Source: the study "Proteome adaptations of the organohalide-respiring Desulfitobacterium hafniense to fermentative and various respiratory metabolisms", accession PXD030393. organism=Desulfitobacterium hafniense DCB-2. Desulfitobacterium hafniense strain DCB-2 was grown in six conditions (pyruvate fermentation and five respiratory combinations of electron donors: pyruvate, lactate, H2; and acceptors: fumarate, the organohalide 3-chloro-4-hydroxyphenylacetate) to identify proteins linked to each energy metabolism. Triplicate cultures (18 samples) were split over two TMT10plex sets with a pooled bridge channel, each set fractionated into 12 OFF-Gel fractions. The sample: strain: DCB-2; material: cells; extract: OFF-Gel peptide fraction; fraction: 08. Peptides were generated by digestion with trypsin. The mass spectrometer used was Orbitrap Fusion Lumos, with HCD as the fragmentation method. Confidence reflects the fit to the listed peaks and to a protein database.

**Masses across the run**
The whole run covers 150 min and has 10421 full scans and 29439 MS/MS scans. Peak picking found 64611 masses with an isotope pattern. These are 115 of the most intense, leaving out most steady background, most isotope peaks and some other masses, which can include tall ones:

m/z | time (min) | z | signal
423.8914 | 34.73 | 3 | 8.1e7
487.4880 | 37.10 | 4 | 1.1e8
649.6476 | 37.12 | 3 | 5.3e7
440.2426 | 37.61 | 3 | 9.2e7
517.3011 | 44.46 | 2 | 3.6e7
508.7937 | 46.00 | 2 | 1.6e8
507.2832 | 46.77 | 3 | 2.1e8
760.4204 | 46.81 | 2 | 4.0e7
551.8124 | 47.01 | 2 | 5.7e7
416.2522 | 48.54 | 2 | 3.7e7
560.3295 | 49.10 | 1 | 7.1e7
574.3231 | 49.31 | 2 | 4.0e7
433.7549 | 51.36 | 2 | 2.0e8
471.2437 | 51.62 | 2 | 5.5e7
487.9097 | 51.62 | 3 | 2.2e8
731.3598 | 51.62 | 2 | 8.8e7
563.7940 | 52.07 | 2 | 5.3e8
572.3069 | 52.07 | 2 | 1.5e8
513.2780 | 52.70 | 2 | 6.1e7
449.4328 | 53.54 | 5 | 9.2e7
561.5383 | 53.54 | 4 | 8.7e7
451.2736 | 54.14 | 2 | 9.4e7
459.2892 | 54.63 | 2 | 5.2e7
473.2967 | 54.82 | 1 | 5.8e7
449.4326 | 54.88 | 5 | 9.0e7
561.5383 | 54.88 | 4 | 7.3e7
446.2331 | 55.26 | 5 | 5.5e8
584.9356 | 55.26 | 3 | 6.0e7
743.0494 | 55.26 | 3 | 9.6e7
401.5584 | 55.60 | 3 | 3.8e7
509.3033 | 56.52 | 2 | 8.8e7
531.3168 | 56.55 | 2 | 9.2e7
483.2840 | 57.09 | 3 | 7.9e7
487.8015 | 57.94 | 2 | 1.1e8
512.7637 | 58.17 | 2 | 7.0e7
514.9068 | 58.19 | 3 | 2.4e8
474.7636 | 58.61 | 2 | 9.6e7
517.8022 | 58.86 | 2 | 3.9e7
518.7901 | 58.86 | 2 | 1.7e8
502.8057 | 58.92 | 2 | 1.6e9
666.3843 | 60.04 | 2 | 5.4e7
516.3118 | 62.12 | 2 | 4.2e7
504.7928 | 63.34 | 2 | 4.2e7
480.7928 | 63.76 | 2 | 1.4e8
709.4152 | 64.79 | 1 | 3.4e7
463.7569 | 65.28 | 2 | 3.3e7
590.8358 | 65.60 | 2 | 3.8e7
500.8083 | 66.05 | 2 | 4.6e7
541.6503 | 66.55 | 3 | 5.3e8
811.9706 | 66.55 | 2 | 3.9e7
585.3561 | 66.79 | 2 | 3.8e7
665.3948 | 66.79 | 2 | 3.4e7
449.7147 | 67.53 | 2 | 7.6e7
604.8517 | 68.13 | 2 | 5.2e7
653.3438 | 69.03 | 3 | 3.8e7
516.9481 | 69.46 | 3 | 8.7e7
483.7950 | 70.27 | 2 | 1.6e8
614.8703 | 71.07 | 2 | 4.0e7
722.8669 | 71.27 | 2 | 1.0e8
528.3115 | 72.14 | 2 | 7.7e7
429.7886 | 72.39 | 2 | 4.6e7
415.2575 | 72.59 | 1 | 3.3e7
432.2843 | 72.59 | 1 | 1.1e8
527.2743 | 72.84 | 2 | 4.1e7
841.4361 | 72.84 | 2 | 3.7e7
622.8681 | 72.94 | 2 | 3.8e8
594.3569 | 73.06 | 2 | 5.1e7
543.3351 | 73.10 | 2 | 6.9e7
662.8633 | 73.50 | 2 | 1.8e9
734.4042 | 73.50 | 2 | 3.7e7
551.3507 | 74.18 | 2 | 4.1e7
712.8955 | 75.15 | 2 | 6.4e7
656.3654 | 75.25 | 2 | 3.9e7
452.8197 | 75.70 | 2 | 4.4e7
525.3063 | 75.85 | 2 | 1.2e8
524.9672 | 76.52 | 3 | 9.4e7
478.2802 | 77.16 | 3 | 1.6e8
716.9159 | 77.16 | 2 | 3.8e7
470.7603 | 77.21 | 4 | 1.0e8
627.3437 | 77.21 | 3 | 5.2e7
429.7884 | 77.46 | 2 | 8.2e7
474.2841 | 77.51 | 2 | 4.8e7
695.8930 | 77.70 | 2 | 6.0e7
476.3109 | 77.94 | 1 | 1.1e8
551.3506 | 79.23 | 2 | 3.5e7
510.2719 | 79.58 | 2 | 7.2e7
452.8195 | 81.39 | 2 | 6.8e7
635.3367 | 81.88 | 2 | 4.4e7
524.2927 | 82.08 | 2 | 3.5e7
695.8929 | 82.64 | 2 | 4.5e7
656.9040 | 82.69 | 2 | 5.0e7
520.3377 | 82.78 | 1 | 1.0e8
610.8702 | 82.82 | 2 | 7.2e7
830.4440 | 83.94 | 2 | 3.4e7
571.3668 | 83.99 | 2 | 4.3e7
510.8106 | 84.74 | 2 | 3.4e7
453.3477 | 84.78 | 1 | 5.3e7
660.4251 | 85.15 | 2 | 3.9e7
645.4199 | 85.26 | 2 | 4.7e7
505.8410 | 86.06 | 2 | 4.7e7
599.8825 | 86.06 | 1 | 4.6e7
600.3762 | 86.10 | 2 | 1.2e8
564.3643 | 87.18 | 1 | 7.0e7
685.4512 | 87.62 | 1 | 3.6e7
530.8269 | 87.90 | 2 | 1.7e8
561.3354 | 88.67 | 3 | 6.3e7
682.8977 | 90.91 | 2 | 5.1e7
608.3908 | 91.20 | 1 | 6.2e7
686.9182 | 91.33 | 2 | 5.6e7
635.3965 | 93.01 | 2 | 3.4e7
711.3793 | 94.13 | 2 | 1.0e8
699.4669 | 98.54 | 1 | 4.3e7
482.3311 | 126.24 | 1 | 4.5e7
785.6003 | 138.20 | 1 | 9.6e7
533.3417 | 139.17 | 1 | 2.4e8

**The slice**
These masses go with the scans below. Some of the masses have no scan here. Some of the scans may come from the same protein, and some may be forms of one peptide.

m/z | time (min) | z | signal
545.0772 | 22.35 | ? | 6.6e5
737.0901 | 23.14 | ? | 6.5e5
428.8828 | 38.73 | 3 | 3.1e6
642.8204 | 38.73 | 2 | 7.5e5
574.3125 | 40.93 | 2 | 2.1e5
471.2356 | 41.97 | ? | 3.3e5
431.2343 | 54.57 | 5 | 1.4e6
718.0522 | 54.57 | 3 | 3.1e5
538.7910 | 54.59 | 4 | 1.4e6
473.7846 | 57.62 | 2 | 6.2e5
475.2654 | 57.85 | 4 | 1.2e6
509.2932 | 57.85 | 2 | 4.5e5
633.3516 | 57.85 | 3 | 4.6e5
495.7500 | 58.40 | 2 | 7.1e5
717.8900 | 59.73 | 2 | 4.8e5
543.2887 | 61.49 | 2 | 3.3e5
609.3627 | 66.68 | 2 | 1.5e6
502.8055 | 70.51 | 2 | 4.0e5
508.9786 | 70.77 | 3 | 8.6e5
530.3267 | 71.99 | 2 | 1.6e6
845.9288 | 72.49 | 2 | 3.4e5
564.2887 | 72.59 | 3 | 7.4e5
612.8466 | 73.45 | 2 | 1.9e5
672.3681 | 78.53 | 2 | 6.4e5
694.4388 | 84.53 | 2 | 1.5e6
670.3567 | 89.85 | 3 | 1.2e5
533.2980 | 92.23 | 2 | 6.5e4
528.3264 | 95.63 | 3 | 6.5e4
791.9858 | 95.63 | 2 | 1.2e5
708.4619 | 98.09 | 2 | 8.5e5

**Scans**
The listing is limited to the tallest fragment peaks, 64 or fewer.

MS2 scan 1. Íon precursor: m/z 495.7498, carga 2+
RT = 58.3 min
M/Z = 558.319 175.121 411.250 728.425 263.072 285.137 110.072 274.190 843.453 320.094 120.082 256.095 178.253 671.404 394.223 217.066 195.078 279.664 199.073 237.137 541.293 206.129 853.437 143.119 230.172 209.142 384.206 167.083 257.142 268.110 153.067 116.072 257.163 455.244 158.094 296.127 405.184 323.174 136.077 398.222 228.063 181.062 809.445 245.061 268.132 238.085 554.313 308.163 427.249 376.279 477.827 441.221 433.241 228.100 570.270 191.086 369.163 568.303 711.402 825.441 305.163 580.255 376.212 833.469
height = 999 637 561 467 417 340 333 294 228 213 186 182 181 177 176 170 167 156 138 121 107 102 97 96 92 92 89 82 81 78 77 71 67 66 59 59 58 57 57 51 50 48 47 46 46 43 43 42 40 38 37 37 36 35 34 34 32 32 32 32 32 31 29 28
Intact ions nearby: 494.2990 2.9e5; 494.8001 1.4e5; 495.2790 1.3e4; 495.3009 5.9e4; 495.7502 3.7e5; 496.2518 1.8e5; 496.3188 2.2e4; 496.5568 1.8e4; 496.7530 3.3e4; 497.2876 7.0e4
Assignment: M(ox)DGIFHVR - 99%
Matched peaks:
ion	m/z
imm(H)	110.072
imm(F)	120.082
y1-NH3	158.094
y1	175.121
b2-CH4SO	199.073
internal HV-CO	209.142
internal HV	237.137
b2-H2O	245.061
b3-CH4SO	256.095
internal FH-CO	257.142
y2-NH3	257.163
b2	263.072
y2	274.190
y4++	279.664
internal FH	285.137
b3	320.094
internal FHV	384.206
y3-NH3	394.223
internal IFH	398.222
y3	411.250
internal GIFH	455.244
y4-NH3	541.293
y4	558.319
y5	671.404
y6-NH3	711.402
y6	728.425
y7-H2O	825.441
y7	843.453

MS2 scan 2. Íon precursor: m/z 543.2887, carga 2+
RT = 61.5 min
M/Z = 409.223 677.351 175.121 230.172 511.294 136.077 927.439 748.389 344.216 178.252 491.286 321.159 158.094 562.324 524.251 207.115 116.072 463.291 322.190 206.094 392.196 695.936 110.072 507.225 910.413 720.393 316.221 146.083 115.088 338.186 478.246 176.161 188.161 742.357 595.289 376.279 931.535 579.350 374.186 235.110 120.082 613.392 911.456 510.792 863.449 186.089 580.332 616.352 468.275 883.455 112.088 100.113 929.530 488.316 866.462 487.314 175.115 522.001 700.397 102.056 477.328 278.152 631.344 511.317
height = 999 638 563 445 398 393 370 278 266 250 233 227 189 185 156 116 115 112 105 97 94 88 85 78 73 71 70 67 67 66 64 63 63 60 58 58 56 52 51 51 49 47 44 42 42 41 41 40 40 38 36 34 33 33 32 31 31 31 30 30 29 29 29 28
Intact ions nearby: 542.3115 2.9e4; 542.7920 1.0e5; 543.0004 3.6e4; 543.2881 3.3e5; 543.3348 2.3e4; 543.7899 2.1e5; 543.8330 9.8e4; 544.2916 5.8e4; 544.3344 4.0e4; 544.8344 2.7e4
Assignment: (tmt)-NFAN(deam)AYR - 99%
Matched peaks:
ion	m/z
imm(R-NH3)	112.088
imm(F)	120.082
imm(Y)	136.077
y1-NH3	158.094
y1	175.121
internal AY-CO	207.115
whole tag	230.172
internal AY	235.110
a1	316.221
y2-NH3	321.159
y2	338.186
b1	344.216
y3-NH3	392.196
y3	409.223
a2	463.291
b2	491.286
y4-NH3	507.225
y4	524.251
b3	562.324
y5	595.289
b4	677.351
a5	720.393
y6	742.357
b5	748.389
a6	883.455
b6	911.456

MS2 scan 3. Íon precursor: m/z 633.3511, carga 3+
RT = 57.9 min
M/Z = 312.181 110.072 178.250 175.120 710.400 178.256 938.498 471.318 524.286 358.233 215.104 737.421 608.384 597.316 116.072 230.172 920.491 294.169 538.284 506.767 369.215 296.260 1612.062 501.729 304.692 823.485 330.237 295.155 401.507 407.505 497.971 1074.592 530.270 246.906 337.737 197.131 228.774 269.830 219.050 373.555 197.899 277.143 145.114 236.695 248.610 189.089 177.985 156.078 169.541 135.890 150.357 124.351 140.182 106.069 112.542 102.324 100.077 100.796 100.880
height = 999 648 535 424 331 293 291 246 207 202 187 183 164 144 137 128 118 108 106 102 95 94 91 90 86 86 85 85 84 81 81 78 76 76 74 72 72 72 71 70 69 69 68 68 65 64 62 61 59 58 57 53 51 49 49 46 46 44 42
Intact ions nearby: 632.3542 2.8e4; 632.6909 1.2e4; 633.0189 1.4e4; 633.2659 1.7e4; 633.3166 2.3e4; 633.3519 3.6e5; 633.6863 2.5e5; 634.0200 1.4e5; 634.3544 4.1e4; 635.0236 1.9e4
Assignment: (tmt)-QIHESNHLLGIDHR - 99%
Matched peaks:
ion	m/z
imm(H)	110.072
y1	175.120
whole tag	230.172
y2-H2O	294.169
y2-NH3	295.155
b3++	304.692
y2	312.181
a1	330.237
b1	358.233
b4++	369.215
b2	471.318
b7++	538.284
y5	597.316
b3	608.384
y6	710.400
b4	737.421
y7	823.485
b6-H2O	920.491
b6	938.498
y9	1074.592

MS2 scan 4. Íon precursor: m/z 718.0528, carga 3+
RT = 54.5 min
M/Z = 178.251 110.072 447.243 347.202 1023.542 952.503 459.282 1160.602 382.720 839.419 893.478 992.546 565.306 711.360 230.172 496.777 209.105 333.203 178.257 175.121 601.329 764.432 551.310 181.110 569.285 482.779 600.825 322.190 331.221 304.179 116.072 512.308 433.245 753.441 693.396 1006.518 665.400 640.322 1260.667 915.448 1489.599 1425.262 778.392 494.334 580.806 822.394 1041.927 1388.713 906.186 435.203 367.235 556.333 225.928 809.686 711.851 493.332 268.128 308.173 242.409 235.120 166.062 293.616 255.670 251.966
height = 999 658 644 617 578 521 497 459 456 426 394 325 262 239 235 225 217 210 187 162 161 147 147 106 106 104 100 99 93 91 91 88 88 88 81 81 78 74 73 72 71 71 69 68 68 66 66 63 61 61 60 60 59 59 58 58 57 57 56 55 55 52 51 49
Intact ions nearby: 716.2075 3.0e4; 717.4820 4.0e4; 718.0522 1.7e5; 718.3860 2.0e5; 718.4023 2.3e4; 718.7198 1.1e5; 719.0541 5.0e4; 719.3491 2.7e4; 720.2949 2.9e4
Assignment: (tmt)-AGTPHAEVHALQAAGEHAR - 99%
Matched peaks:
ion	m/z
imm(H)	110.072
y1	175.121
internal HA-CO	181.110
internal HA	209.105
whole tag	230.172
internal PH	235.120
internal VHA	308.173
internal HAL	322.190
b5++	347.202
b6++	382.720
internal PHAE	435.203
b7++	447.243
b3	459.282
b8++	496.777
b4	556.333
b9++	565.306
y5	569.285
y11++	580.806
b10++	600.825
y6	640.322
a5	665.400
b5	693.396
y7	711.360
b6	764.432
y8-NH3	822.394
y8	839.419
b7	893.478
y9	952.503
b8	992.546
y10-NH3	1006.518
y10	1023.542
y11	1160.602
y13	1388.713

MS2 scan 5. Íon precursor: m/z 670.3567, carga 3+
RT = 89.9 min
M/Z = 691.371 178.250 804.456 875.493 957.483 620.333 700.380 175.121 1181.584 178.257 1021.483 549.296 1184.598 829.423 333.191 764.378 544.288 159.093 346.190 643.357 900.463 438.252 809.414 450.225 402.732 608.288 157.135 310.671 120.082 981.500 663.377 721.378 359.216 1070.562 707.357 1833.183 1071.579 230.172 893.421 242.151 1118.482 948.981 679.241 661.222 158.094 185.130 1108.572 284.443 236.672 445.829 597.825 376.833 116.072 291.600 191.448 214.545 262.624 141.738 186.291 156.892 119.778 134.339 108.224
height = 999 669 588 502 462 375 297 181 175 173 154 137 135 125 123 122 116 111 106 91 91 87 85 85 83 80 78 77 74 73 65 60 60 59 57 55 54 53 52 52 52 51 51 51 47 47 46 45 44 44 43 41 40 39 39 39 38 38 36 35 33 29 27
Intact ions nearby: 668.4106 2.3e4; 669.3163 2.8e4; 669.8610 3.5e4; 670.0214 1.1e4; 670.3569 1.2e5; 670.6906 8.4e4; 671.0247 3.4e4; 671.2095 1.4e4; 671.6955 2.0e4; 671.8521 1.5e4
Assignment: (tmt)-GM(diox)VAALALGAEGVQM(ox)GTR - 90%
Matched peaks:
ion	m/z
internal AL-CO	157.135
y1-NH3	158.094
y1	175.121
internal AL	185.130
whole tag	230.172
internal VAA	242.151
y3	333.191
b2	450.225
y5-CH4SO	544.288
b3	549.296
y5	608.288
b4	620.333
y6-CH4SO	643.357
a5	663.377
b5	691.371
y7-CH4SO	700.380
y6	707.357
y7	764.378
b6	804.456
y8-CH4SO	829.423
b7	875.493
y8	893.421
y9-CH4SO	900.463
y10-CH4SO	957.483
y10	1021.483
y11-CH4SO	1070.562

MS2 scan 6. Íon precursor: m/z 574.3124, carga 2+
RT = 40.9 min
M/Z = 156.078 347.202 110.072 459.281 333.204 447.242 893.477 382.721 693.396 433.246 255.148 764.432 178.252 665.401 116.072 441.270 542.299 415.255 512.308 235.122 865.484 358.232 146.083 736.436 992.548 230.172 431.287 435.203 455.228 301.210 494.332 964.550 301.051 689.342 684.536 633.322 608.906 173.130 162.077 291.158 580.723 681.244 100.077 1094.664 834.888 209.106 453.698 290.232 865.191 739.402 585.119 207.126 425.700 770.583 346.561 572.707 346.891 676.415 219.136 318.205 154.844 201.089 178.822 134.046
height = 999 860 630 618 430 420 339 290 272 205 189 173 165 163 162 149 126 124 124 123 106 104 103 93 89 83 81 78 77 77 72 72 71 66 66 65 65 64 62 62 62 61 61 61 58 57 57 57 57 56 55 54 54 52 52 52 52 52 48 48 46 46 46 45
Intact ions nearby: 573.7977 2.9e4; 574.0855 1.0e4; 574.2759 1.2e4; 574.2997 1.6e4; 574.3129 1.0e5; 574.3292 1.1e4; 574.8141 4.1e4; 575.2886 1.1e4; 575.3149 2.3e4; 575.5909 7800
Compared with scan 4, the neutral mass is about 1004.53 Da lighter. The peaks in common include that scan's b3, b5, b5++, b6, b6++, b7, b7++ and b8. Shifted by that mass: scan 4's y11 to 156.078 (y1 here).
Assignment: (tmt)-AGTPHAEVH - 99%
Matched peaks:
ion	m/z
imm(H)	110.072
y1	156.078
internal AE	201.089
internal PH-CO	207.126
internal HA	209.106
whole tag	230.172
internal PH	235.122
y2	255.148
b1	301.210
b5++	347.202
b2	358.232
b6++	382.721
a3	431.287
internal PHAE	435.203
b3-H2O	441.270
b7++	447.242
y4	455.228
b3	459.281
a5	665.401
y6	689.342
b5	693.396
a6	736.436
b6	764.432
a7	865.484
b7	893.477
a8	964.550
b8	992.548

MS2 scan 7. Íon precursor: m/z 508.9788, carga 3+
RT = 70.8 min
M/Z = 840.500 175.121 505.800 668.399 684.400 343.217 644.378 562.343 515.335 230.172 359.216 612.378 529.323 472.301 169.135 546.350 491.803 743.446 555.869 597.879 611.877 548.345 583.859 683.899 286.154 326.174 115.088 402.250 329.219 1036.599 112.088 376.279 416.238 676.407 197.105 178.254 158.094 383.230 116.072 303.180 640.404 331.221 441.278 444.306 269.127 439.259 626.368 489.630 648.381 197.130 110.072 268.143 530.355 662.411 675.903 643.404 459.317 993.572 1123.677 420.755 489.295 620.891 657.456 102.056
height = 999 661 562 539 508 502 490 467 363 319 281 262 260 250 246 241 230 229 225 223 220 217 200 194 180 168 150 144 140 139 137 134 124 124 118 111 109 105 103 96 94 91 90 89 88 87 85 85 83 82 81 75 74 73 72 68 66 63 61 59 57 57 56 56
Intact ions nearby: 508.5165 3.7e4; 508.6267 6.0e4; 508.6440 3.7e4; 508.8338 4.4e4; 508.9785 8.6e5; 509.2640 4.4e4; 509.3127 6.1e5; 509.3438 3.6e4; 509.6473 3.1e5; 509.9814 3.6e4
Assignment: (tmt)-EIGRPVELVQR - 99%
Matched peaks:
ion	m/z
imm(E)	102.056
imm(R-NH3)	112.088
y1-NH3	158.094
internal PV-CO	169.135
y1	175.121
internal PV	197.130
whole tag	230.172
y2-NH3	286.154
y2	303.180
internal PVE	326.174
a1	331.221
b4++	343.217
b1	359.216
b5-NH3++	383.230
y3	402.250
y7++	420.755
internal PVEL	439.259
b6++	441.278
a2	444.306
b2	472.301
b7++	505.800
y4	515.335
b3	529.323
b8++	562.343
y10++	583.859
b9++	611.877
b9++ isotope	612.378
y5-H2O	626.368
y5	644.378
b4-NH3	668.399
b10++	675.903
y6	743.446
y7	840.500
b7-NH3	993.572
y9-NH3	1036.599
b8	1123.677

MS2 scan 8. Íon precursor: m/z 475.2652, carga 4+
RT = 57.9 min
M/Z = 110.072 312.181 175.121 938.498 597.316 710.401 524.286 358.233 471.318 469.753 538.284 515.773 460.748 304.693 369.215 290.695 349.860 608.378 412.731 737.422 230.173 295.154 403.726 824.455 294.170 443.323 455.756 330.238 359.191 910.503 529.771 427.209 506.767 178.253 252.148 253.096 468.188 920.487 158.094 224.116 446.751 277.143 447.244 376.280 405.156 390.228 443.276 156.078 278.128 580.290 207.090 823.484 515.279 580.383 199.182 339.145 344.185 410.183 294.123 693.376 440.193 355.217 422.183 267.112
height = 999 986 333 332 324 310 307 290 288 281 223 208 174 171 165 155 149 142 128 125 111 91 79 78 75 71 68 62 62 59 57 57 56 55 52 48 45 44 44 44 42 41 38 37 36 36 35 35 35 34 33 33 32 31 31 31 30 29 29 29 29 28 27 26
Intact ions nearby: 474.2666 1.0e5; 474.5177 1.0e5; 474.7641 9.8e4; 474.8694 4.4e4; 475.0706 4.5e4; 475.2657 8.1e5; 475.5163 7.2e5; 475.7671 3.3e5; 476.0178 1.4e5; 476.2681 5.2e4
The same neutral mass as scan 3, in a different charge state and at about the same time. Shared peaks include that scan's b4++, b6, b7++, y1, y2, y5, y6 and y7.
Assignment: (tmt)-QIHESNHLLGIDHR - 99%
Matched peaks:
ion	m/z
imm(H)	110.072
y1-NH3	158.094
y1	175.121
whole tag	230.173
internal DH	253.096
internal HE	267.112
y2-H2O	294.170
y2-NH3	295.154
b3++	304.693
y2	312.181
a1	330.238
internal SNH	339.145
b1	358.233
b7+++	359.191
b4++	369.215
b5-H2O++	403.726
y3-NH3	410.183
b5++	412.731
y3	427.209
a2	443.323
b6-H2O++	460.748
internal HESN	468.188
b6++	469.753
b2	471.318
b7-NH3++	529.771
b7++	538.284
y5-NH3	580.290
a3	580.383
y5	597.316
b3	608.378
y6-NH3	693.376
y6	710.401
b4	737.422
y7	823.484
b5	824.455
a6	910.503
b6-H2O	920.487
b6	938.498

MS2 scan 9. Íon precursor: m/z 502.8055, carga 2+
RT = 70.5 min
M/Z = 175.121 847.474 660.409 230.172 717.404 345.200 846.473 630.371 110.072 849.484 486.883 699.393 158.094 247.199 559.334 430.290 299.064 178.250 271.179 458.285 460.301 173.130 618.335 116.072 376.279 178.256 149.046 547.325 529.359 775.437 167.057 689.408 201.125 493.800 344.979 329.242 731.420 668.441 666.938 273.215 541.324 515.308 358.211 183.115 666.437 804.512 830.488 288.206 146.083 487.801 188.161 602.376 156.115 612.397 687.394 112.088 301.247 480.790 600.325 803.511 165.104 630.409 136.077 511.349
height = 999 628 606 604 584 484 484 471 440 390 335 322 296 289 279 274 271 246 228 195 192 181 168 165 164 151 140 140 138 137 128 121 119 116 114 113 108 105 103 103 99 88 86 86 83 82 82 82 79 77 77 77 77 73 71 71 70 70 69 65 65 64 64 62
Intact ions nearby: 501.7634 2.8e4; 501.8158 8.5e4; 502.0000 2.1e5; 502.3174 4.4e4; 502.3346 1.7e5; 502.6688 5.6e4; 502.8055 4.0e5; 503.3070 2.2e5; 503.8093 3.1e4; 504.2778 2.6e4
Assignment: (tmt)-DITASLR - 98%
Matched peaks:
ion	m/z
imm(R-NH3)	112.088
y1-NH3	158.094
internal SL-CO	173.130
y1	175.121
internal SL-H2O	183.115
internal SL	201.125
whole tag	230.172
y2-NH3	271.179
y2	288.206
b1	345.200
y3-NH3	358.211
a2	430.290
b2	458.285
prec-H2O++	493.800
b3-H2O	541.324
y5	547.325
b3	559.334
a4	602.376
b4	630.371
y6	660.409
a5	689.408
b5-H2O	699.393
b5	717.404
b6	830.488

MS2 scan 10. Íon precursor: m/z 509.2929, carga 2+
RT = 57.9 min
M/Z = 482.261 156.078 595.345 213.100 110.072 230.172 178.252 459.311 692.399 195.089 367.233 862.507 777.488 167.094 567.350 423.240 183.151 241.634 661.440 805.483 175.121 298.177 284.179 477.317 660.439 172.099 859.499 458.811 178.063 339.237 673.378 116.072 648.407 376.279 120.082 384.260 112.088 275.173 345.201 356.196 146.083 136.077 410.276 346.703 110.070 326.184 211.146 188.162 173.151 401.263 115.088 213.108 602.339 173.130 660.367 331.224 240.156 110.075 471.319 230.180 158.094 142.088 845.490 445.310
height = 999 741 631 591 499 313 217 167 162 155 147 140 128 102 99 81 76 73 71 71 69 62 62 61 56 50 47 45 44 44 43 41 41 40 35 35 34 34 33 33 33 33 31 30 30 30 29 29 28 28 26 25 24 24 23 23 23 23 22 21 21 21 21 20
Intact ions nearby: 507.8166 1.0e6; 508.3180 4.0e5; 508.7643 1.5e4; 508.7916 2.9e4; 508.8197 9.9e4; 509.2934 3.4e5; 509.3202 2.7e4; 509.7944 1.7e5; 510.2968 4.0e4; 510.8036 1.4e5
Assignment: (tmt)-HDLPIGH - 85%; or (tmt)-HDIPLGH - 15%
Mass alone cannot separate the I and L versions.
Matched peaks, taking the likeliest candidate:
ion	m/z
imm(H)	110.072
y1	156.078
internal LP-CO	183.151
y2-H2O	195.089
internal LP	211.146
y2	213.100
whole tag	230.172
y3	326.184
a1	339.237
b4++	346.703
b1	367.233
y4	423.240
b2	482.261
a3	567.350
b3	595.345
b4	692.399
a5	777.488
b5	805.483
b6	862.507

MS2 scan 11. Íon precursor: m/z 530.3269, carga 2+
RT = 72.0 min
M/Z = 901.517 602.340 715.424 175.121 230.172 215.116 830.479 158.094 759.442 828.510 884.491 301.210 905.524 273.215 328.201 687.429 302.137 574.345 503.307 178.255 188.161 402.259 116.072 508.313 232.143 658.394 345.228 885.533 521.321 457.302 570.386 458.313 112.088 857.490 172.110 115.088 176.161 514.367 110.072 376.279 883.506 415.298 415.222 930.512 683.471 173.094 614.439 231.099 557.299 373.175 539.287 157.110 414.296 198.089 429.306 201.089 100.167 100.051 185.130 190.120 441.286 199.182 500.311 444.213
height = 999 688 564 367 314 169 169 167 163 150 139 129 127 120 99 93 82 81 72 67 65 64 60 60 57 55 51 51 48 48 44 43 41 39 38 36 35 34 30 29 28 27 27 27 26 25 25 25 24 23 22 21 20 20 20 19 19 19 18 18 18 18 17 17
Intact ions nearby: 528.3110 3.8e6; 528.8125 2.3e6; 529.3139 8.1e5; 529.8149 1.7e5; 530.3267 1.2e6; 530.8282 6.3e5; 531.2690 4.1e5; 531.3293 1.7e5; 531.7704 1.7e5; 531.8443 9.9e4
Assignment: (tmt)-ATEALLGR - 99%
Matched peaks:
ion	m/z
imm(R-NH3)	112.088
y1-H2O	157.110
y1-NH3	158.094
internal EA-CO	173.094
y1	175.121
internal AL	185.130
internal EA	201.089
y2-NH3	215.116
whole tag	230.172
internal TE	231.099
y2	232.143
a1	273.215
b1	301.210
internal TEA	302.137
y3-NH3	328.201
y3	345.228
b2	402.259
internal TEAL	415.222
y4-NH3	441.286
y4	458.313
a3	503.307
prec-H2O++	521.321
a4	574.345
b4	602.340
y6	658.394
a5	687.429
b5	715.424
y7	759.442
b6	828.510
b7	885.533

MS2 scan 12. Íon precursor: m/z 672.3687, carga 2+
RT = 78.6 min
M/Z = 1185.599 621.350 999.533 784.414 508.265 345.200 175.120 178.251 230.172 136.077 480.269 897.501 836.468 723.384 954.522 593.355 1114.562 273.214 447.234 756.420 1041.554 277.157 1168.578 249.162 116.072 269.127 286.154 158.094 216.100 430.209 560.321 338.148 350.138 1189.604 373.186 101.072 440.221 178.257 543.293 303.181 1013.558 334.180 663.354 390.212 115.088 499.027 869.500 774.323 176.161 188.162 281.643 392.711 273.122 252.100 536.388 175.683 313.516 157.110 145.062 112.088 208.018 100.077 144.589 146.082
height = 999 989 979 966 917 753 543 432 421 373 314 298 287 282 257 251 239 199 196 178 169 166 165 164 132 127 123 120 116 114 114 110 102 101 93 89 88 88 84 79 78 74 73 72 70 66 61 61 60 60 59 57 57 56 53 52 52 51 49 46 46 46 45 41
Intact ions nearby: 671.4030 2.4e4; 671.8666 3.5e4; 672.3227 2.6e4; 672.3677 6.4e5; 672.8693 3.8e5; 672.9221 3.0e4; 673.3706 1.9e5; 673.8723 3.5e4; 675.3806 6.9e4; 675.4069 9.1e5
Assignment: (tmt)-DYIYLGSQR - 99%
Matched peaks:
ion	m/z
imm(Q)	101.072
imm(R-NH3)	112.088
imm(Y)	136.077
internal GS	145.062
y1-H2O	157.110
y1-NH3	158.094
y1	175.120
internal SQ	216.100
whole tag	230.172
internal YI-CO	249.162
internal GSQ	273.122
internal YI	277.157
y2-NH3	286.154
y2	303.181
internal YLG	334.180
b1	345.200
y3-NH3	373.186
y3	390.212
y4-NH3	430.209
internal YIY	440.221
y4	447.234
a2	480.269
b2	508.265
y5-NH3	543.293
y5	560.321
a3	593.355
b3	621.350
y6	723.384
a4	756.420
b4	784.414
y7	836.468
a5	869.500
b5	897.501
b6	954.522
y8	999.533
a7	1013.558
b7	1041.554

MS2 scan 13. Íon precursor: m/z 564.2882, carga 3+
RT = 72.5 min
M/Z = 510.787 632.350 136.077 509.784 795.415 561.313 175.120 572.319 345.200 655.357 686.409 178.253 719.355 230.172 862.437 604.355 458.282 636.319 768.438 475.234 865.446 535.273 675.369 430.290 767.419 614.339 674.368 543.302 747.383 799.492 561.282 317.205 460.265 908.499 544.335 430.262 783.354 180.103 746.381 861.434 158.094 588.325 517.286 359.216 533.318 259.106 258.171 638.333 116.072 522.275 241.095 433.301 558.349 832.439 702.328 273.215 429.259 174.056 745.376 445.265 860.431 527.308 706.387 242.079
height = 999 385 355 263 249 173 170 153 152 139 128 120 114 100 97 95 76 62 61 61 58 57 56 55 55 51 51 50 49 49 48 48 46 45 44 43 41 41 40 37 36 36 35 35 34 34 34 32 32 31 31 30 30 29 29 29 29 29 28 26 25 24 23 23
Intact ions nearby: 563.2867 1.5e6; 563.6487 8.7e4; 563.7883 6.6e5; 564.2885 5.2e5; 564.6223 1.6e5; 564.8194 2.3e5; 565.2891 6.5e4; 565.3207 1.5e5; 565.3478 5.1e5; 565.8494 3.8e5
Assignment: (tmt)-ETTAYLM(ox)NSM(ox)LR - 99%
Matched peaks:
ion	m/z
imm(Y)	136.077
y1-NH3	158.094
y1	175.120
whole tag	230.172
b1	359.216
b2	460.265
y4	522.275
a3	533.318
b3-H2O	543.302
b3	561.313
y5-CH4SO	572.319
a4	604.355
b4-H2O	614.339
b4	632.350
y5	636.319
y6-CH4SO	719.355
a5	767.419
y6	783.354
b5	795.415
y7-CH4SO	832.439
b6	908.499

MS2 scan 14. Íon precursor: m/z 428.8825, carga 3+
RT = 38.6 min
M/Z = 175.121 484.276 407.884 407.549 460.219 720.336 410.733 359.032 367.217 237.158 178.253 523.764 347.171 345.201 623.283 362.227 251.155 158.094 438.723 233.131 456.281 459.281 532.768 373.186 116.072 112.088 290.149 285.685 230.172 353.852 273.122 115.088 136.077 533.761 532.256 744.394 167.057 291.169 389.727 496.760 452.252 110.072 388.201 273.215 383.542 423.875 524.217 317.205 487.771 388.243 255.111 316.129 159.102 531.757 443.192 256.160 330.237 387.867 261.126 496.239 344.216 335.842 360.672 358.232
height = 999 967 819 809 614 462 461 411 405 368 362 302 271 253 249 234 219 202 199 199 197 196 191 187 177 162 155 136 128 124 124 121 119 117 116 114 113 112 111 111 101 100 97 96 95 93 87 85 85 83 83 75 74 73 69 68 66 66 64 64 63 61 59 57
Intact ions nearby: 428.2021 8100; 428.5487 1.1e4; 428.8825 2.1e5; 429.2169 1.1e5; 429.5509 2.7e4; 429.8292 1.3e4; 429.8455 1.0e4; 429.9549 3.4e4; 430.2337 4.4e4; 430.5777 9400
Assignment: (tmt)-DRPYSM(ox)DR - 99%
Matched peaks:
ion	m/z
imm(R-NH3)	112.088
imm(Y)	136.077
y1-NH3	158.094
y1	175.121
whole tag	230.172
b2++	251.155
y2-NH3	273.122
y2	290.149
b3-NH3++	291.169
a1	317.205
b1	345.201
y3-CH4SO	373.186
prec-CH4SO+++	407.549
prec-CH4SO+++ isotope	407.884
y4-CH4SO	460.219
b2-NH3	484.276
y4	524.217
y5-CH4SO	623.283
y6-CH4SO	720.336
b4-NH3	744.394

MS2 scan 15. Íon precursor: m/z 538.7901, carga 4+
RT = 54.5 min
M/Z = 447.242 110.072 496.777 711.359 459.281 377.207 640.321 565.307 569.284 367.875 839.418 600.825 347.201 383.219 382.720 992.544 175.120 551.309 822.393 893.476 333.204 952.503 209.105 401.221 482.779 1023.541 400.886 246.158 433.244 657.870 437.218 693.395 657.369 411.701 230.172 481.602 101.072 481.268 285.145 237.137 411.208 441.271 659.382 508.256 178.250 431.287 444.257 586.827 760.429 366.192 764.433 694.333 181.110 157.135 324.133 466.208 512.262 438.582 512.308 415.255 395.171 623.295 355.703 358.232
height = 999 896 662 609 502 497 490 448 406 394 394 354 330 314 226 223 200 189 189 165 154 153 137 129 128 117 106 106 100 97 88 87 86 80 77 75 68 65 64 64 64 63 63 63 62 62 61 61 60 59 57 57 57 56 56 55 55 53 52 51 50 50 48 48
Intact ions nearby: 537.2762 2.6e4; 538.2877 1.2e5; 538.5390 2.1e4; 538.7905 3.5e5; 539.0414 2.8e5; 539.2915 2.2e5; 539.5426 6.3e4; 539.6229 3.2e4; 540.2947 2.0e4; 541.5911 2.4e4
Same neutral mass as scan 4, at another charge and at about the same time. The peaks in common include scan 4's b10++, y1, y5, y6, y7, y8, y9 and y10.
Assignment: (tmt)-AGTPHAEVHALQAAGEHAR - 99%
Matched peaks:
ion	m/z
imm(Q)	101.072
imm(H)	110.072
y1	175.120
internal HA-CO	181.110
internal HA	209.105
whole tag	230.172
internal VH	237.137
y2	246.158
y5++	285.145
internal GEH	324.133
b5++	347.201
b2	358.232
y3-NH3	366.192
b9+++	377.207
b6++	382.720
y3	383.219
internal AGEH	395.171
b10+++	400.886
b10+++ isotope	401.221
y8-H2O++	411.208
y8-NH3++	411.701
a3	431.287
internal HAEV	437.218
b11+++	438.582
b3-H2O	441.271
b7++	447.242
b3	459.281
b12+++	481.268
b12+++ isotope	481.602
b8++	496.777
y4	512.262
b9++	565.307
y5	569.284
b10++	600.825
y6-NH3	623.295
y6	640.321
b11++	657.369
b11++ isotope	657.870
b5	693.395
y7-NH3	694.333
y7	711.359
b6	764.433
y8-NH3	822.393
y8	839.418
b7	893.476
y9	952.503
b8	992.544
y10	1023.541

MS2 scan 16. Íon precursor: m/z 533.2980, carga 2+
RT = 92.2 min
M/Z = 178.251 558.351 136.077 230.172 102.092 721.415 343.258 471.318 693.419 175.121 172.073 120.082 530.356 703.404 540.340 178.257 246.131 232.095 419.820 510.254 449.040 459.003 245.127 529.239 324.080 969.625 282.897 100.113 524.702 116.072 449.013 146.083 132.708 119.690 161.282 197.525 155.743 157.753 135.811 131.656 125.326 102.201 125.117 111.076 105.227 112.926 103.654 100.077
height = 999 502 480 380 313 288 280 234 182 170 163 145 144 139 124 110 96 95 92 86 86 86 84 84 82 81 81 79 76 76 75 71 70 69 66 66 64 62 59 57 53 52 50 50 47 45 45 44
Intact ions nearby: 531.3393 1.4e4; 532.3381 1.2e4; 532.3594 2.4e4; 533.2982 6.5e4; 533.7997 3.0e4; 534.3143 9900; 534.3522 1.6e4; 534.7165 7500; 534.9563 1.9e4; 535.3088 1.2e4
Assignment: unknown

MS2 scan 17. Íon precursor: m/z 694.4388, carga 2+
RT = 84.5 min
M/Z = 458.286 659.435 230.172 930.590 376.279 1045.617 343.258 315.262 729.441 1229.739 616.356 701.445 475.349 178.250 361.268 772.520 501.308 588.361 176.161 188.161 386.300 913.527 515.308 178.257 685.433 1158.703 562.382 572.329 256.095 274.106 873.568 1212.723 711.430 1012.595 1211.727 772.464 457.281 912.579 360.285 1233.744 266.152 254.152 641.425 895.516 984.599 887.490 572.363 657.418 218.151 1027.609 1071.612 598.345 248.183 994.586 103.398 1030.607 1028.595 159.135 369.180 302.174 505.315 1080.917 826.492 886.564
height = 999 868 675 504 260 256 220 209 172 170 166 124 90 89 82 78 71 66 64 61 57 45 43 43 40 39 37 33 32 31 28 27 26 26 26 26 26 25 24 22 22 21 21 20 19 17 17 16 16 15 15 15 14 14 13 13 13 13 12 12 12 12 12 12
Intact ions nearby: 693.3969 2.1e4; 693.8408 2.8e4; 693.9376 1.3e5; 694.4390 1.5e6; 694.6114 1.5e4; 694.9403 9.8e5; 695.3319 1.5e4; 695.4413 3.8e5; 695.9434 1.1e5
Assignment: (tmt)-IN(deam)GTIPSVK(tmt) - 99%
Matched peaks:
ion	m/z
whole tag	230.172
internal N(deam)GT-H2O	256.095
internal N(deam)GT	274.106
a1	315.262
b1	343.258
y1	376.279
y7-NH3++	457.281
b2	458.286
y2	475.349
b3	515.308
y3	562.382
a4	588.361
b4-H2O	598.345
b4	616.356
y4-H2O	641.425
y4	659.435
prec-H2O++	685.433
a5	701.445
b5-H2O	711.430
b5	729.441
y5	772.520
b6	826.492
y6	873.568
b7-H2O	895.516
y7-H2O	912.579
b7	913.527
y7	930.590
a8	984.599
b8-H2O	994.586
b8	1012.595
y8-H2O	1027.609
y8-NH3	1028.595
y8	1045.617

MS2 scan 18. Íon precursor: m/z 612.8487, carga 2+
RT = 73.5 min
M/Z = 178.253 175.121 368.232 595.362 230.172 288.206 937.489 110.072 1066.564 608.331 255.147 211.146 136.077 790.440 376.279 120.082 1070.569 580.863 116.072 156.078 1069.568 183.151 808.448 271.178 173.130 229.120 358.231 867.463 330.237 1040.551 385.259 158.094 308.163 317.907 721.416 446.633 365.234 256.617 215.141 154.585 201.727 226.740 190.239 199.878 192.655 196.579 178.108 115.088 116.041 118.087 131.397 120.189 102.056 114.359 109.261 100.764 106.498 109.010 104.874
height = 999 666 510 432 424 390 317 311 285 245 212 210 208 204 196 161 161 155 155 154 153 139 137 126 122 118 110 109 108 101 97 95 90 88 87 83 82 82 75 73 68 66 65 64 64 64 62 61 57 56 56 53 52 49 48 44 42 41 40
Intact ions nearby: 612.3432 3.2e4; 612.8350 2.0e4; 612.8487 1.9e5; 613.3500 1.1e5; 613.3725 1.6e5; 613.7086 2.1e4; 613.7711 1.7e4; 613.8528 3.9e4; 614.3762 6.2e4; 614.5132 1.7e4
Assignment: (tmt)-QYSLSEIR - 98%
Matched peaks:
ion	m/z
imm(E)	102.056
imm(Y)	136.077
y1-NH3	158.094
y1	175.121
whole tag	230.172
y2-NH3	271.178
y2	288.206
a1	330.237
b1	358.231
b3	608.331
b4	721.416
b5-H2O	790.440
b5	808.448
y7	867.463
b6	937.489

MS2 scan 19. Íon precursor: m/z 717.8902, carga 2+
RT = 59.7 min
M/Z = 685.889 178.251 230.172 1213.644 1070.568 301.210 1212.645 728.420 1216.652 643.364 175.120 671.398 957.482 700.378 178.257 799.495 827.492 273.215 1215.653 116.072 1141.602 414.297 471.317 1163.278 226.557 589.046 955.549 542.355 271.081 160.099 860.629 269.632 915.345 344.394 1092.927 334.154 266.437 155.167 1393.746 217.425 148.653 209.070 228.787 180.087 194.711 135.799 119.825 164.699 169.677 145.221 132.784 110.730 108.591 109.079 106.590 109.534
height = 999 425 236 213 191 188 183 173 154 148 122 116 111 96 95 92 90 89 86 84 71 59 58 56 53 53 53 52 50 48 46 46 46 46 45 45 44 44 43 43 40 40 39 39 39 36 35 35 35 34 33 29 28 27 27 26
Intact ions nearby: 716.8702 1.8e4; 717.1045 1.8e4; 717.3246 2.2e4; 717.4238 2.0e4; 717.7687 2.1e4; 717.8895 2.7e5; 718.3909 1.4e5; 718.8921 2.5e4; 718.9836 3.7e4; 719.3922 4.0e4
Assignment: (tmt)-ALGAEGVQM(ox)GTR - 99%
Matched peaks:
ion	m/z
y1	175.120
whole tag	230.172
a1	273.215
b1	301.210
b2	414.297
b3	471.317
b4	542.355
b5	671.398
prec-CH4SO++	685.889
y7-CH4SO	700.378
b6	728.420
a7	799.495
b7	827.492
b8	955.549
y10-CH4SO	957.482
y11-CH4SO	1070.568
b10-H2O	1141.602

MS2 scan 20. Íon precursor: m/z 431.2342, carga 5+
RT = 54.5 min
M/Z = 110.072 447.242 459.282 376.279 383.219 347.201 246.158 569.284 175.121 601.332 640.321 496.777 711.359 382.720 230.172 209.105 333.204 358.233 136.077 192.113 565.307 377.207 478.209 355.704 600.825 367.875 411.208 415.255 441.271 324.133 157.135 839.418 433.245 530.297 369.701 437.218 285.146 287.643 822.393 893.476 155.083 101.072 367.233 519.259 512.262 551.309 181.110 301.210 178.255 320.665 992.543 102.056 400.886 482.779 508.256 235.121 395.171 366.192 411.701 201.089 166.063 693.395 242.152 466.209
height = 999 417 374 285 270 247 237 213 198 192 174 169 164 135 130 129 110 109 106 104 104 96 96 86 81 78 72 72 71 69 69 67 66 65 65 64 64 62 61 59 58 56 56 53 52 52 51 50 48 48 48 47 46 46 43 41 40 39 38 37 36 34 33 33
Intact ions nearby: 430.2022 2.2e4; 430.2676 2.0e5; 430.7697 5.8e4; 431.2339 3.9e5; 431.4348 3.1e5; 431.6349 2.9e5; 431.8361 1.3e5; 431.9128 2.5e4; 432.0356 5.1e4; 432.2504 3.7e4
Same neutral mass as scan 4, at another charge and at about the same time. The peaks in common include that scan's b8++, b9++, b10++, y1, y5, y6, y7 and y8.
Assignment: (tmt)-AGTPHAEVHALQAAGEHAR - 99%
Matched peaks:
ion	m/z
imm(Q)	101.072
imm(E)	102.056
imm(H)	110.072
y1	175.121
internal HA-CO	181.110
y3++	192.113
internal AE	201.089
internal HA	209.105
whole tag	230.172
internal PH	235.121
internal LQ	242.152
y2	246.158
y5++	285.146
b1	301.210
y6++	320.665
internal GEH	324.133
b5++	347.201
b2	358.233
y3-NH3	366.192
b9+++	377.207
b6++	382.720
y3	383.219
internal AGEH	395.171
b10+++	400.886
y8-H2O++	411.208
y8-NH3++	411.701
internal HAEV	437.218
b3-H2O	441.271
b7++	447.242
b3	459.282
b8++	496.777
y4	512.262
b9++	565.307
y5	569.284
b10++	600.825
y6	640.321
b5	693.395
y7	711.359
y8-NH3	822.393
y8	839.418
b7	893.476
b8	992.543

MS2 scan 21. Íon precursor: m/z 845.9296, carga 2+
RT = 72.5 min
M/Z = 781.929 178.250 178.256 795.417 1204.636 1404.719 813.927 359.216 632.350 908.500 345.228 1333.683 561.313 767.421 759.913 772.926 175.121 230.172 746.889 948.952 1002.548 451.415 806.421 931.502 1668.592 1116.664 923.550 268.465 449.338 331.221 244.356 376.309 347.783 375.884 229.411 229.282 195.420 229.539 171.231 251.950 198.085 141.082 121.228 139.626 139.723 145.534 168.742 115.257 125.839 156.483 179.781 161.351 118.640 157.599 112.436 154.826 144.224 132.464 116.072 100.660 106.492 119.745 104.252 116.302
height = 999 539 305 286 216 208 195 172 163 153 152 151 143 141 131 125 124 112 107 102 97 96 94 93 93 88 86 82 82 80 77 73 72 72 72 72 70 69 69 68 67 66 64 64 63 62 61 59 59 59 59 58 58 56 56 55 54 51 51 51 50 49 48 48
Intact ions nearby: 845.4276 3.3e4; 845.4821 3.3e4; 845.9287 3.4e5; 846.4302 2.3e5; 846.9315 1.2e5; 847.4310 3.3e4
Same neutral mass as scan 13, at another charge and at about the same time. Recurring here: scan 13's b1, b3, b4, b5, b6 and y1.
Assignment: (tmt)-ETTAYLM(ox)NSM(ox)LR - 90%
Matched peaks:
ion	m/z
y1	175.121
whole tag	230.172
a1	331.221
b1	359.216
b3	561.313
b4	632.350
a5	767.421
b5	795.417
prec-CH4SO++	813.927
b6	908.500

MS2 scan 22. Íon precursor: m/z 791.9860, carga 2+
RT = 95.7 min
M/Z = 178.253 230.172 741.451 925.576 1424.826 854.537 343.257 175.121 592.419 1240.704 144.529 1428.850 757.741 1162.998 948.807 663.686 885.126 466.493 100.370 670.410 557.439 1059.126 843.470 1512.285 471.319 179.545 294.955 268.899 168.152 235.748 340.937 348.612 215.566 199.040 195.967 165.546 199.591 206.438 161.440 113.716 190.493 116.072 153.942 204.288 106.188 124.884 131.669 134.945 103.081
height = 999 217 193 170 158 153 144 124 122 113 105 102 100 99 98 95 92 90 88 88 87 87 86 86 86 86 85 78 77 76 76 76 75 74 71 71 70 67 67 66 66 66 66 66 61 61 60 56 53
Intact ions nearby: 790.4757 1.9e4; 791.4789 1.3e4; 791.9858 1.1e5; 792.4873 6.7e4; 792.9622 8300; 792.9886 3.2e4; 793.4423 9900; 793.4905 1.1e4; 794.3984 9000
Assignment: (tmt)-LQQAALAIQLER - 99%
Matched peaks:
ion	m/z
y1	175.121
whole tag	230.172
b1	343.257
b2	471.319
b4	670.410
b5	741.451
b6	854.537
b7	925.576
y11	1240.704

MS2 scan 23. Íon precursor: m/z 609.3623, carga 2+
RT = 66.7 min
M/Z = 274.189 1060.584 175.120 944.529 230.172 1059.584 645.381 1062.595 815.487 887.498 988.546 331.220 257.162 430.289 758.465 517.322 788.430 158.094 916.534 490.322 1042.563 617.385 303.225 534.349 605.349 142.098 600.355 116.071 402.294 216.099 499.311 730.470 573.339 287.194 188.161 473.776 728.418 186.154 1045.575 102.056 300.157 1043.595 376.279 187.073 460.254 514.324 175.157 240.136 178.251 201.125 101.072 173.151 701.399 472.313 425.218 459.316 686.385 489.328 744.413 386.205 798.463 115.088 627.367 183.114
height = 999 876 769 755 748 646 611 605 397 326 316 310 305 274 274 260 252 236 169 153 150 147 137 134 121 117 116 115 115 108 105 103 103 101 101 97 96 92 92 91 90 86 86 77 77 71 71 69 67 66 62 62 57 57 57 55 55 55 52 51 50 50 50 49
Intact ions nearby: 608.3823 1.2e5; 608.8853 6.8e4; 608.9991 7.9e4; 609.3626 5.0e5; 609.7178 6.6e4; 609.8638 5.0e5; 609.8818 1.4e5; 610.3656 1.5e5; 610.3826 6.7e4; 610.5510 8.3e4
Assignment: (tmt)-TVSQLGEVR - 99%
Matched peaks:
ion	m/z
imm(Q)	101.072
imm(E)	102.056
y1-NH3	158.094
y1	175.120
internal GE	187.073
internal SQ	216.099
whole tag	230.172
y2-NH3	257.162
y2	274.189
internal LGE	300.157
a1	303.225
b1	331.220
y3-NH3	386.205
a2	402.294
b2	430.289
y4	460.254
a3	489.328
b3-H2O	499.311
b3	517.322
y5	573.339
prec-H2O++	600.355
a4	617.385
b4-H2O	627.367
b4	645.381
y6	701.399
a5	730.470
b5	758.465
y7	788.430
b6-NH3	798.463
b6	815.487
y8	887.498
a7	916.534
b7	944.529
b8	1043.595

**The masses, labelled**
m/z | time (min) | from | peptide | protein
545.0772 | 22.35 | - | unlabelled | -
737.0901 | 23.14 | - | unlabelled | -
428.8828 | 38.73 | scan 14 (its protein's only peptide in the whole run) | (tmt)-DRPYSM(ox)DR | argG (rests on one peptide)
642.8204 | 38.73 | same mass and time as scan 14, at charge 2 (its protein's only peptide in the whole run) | (tmt)-DRPYSM(ox)DR | argG (rests on one peptide)
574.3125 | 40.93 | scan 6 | (tmt)-AGTPHAEVH | Riboflavin biosynthesis protein RibD (B8FXB3)
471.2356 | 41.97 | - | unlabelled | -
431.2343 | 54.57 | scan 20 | (tmt)-AGTPHAEVHALQAAGEHAR | Riboflavin biosynthesis protein RibD (B8FXB3)
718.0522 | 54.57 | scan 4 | (tmt)-AGTPHAEVHALQAAGEHAR | Riboflavin biosynthesis protein RibD (B8FXB3)
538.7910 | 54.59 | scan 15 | (tmt)-AGTPHAEVHALQAAGEHAR | Riboflavin biosynthesis protein RibD (B8FXB3)
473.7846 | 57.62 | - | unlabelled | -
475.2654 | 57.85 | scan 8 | (tmt)-QIHESNHLLGIDHR | Chromosome segregation ATPase-like protein (B8FRF7)
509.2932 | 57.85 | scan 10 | (tmt)-HDLPIGH | Chromosome segregation ATPase-like protein (B8FRF7)
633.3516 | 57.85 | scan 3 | (tmt)-QIHESNHLLGIDHR | Chromosome segregation ATPase-like protein (B8FRF7)
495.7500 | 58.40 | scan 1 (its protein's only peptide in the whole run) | M(ox)DGIFHVR | Molybdopterin converting factor, subunit 2 (B8FYF7) (rests on one peptide)
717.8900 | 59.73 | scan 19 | (tmt)-ALGAEGVQM(ox)GTR | Probable nitronate monooxygenase (B8FRS5)
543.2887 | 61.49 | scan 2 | (tmt)-NFAN(deam)AYR | Dihydropteroate synthase DHPS (B8FW00)
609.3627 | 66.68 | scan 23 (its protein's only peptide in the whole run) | (tmt)-TVSQLGEVR | Alkaline shock response membrane anchor protein AmaP (B8FQ62) (rests on one peptide)
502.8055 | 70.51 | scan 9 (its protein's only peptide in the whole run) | (tmt)-DITASLR | histidine kinase (B8FRJ4) (rests on one peptide)
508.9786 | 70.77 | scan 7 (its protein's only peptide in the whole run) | (tmt)-EIGRPVELVQR | Phosphonate ABC transporter, periplasmic phosphonate-binding protein (B8G135) (rests on one peptide)
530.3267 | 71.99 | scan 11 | (tmt)-ATEALLGR | Dihydropteroate synthase DHPS (B8FW00)
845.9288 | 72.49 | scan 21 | (tmt)-ETTAYLM(ox)NSM(ox)LR | Penicillin-binding protein 1A (B8G0N4)
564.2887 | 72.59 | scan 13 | (tmt)-ETTAYLM(ox)NSM(ox)LR | Penicillin-binding protein 1A (B8G0N4)
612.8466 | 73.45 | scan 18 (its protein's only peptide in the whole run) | (tmt)-QYSLSEIR | Cell division protein (B8FYU4) (rests on one peptide)
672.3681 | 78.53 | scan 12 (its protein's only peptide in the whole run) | (tmt)-DYIYLGSQR | Transcriptional regulator, Crp/Fnr family (B8FVW5) (rests on one peptide)
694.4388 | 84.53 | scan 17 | (tmt)-IN(deam)GTIPSVK(tmt) | Dihydropteroate synthase DHPS (B8FW00)
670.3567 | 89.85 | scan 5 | (tmt)-GM(diox)VAALALGAEGVQM(ox)GTR | Probable nitronate monooxygenase (B8FRS5)
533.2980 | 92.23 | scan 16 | unlabelled | -
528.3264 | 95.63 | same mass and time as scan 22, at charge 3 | (tmt)-LQQAALAIQLER | Penicillin-binding protein 1A (B8G0N4)
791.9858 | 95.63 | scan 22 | (tmt)-LQQAALAIQLER | Penicillin-binding protein 1A (B8G0N4)
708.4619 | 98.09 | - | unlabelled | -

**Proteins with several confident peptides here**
- Scans 2, 11 and 17: 3 peptides of Dihydropteroate synthase DHPS (Dhaf_0722, B8FW00). These scans cover residues 8-16, 240-247 and 253-259 of its 269 residues.
- Scans 3, 8 and 10: 2 peptides of Chromosome segregation ATPase-like protein (Dhaf_2035, B8FRF7). These scans cover residues 287-300 and 1352-1358 of its 1370 residues.
- Scans 4, 6, 15 and 20: 2 peptides of Riboflavin biosynthesis protein RibD (Dhaf_2808, B8FXB3). These scans cover residues 47-65 of its 365 residues.
- Scans 5 and 19: 2 peptides of Probable nitronate monooxygenase (Dhaf_3819, B8FRS5). These scans cover residues 177-194 of its 315 residues.
- Scans 13, 21 and 22: 2 peptides of Penicillin-binding protein 1A (Dhaf_0235, B8G0N4). These scans cover residues 162-173 and 551-562 of its 880 residues.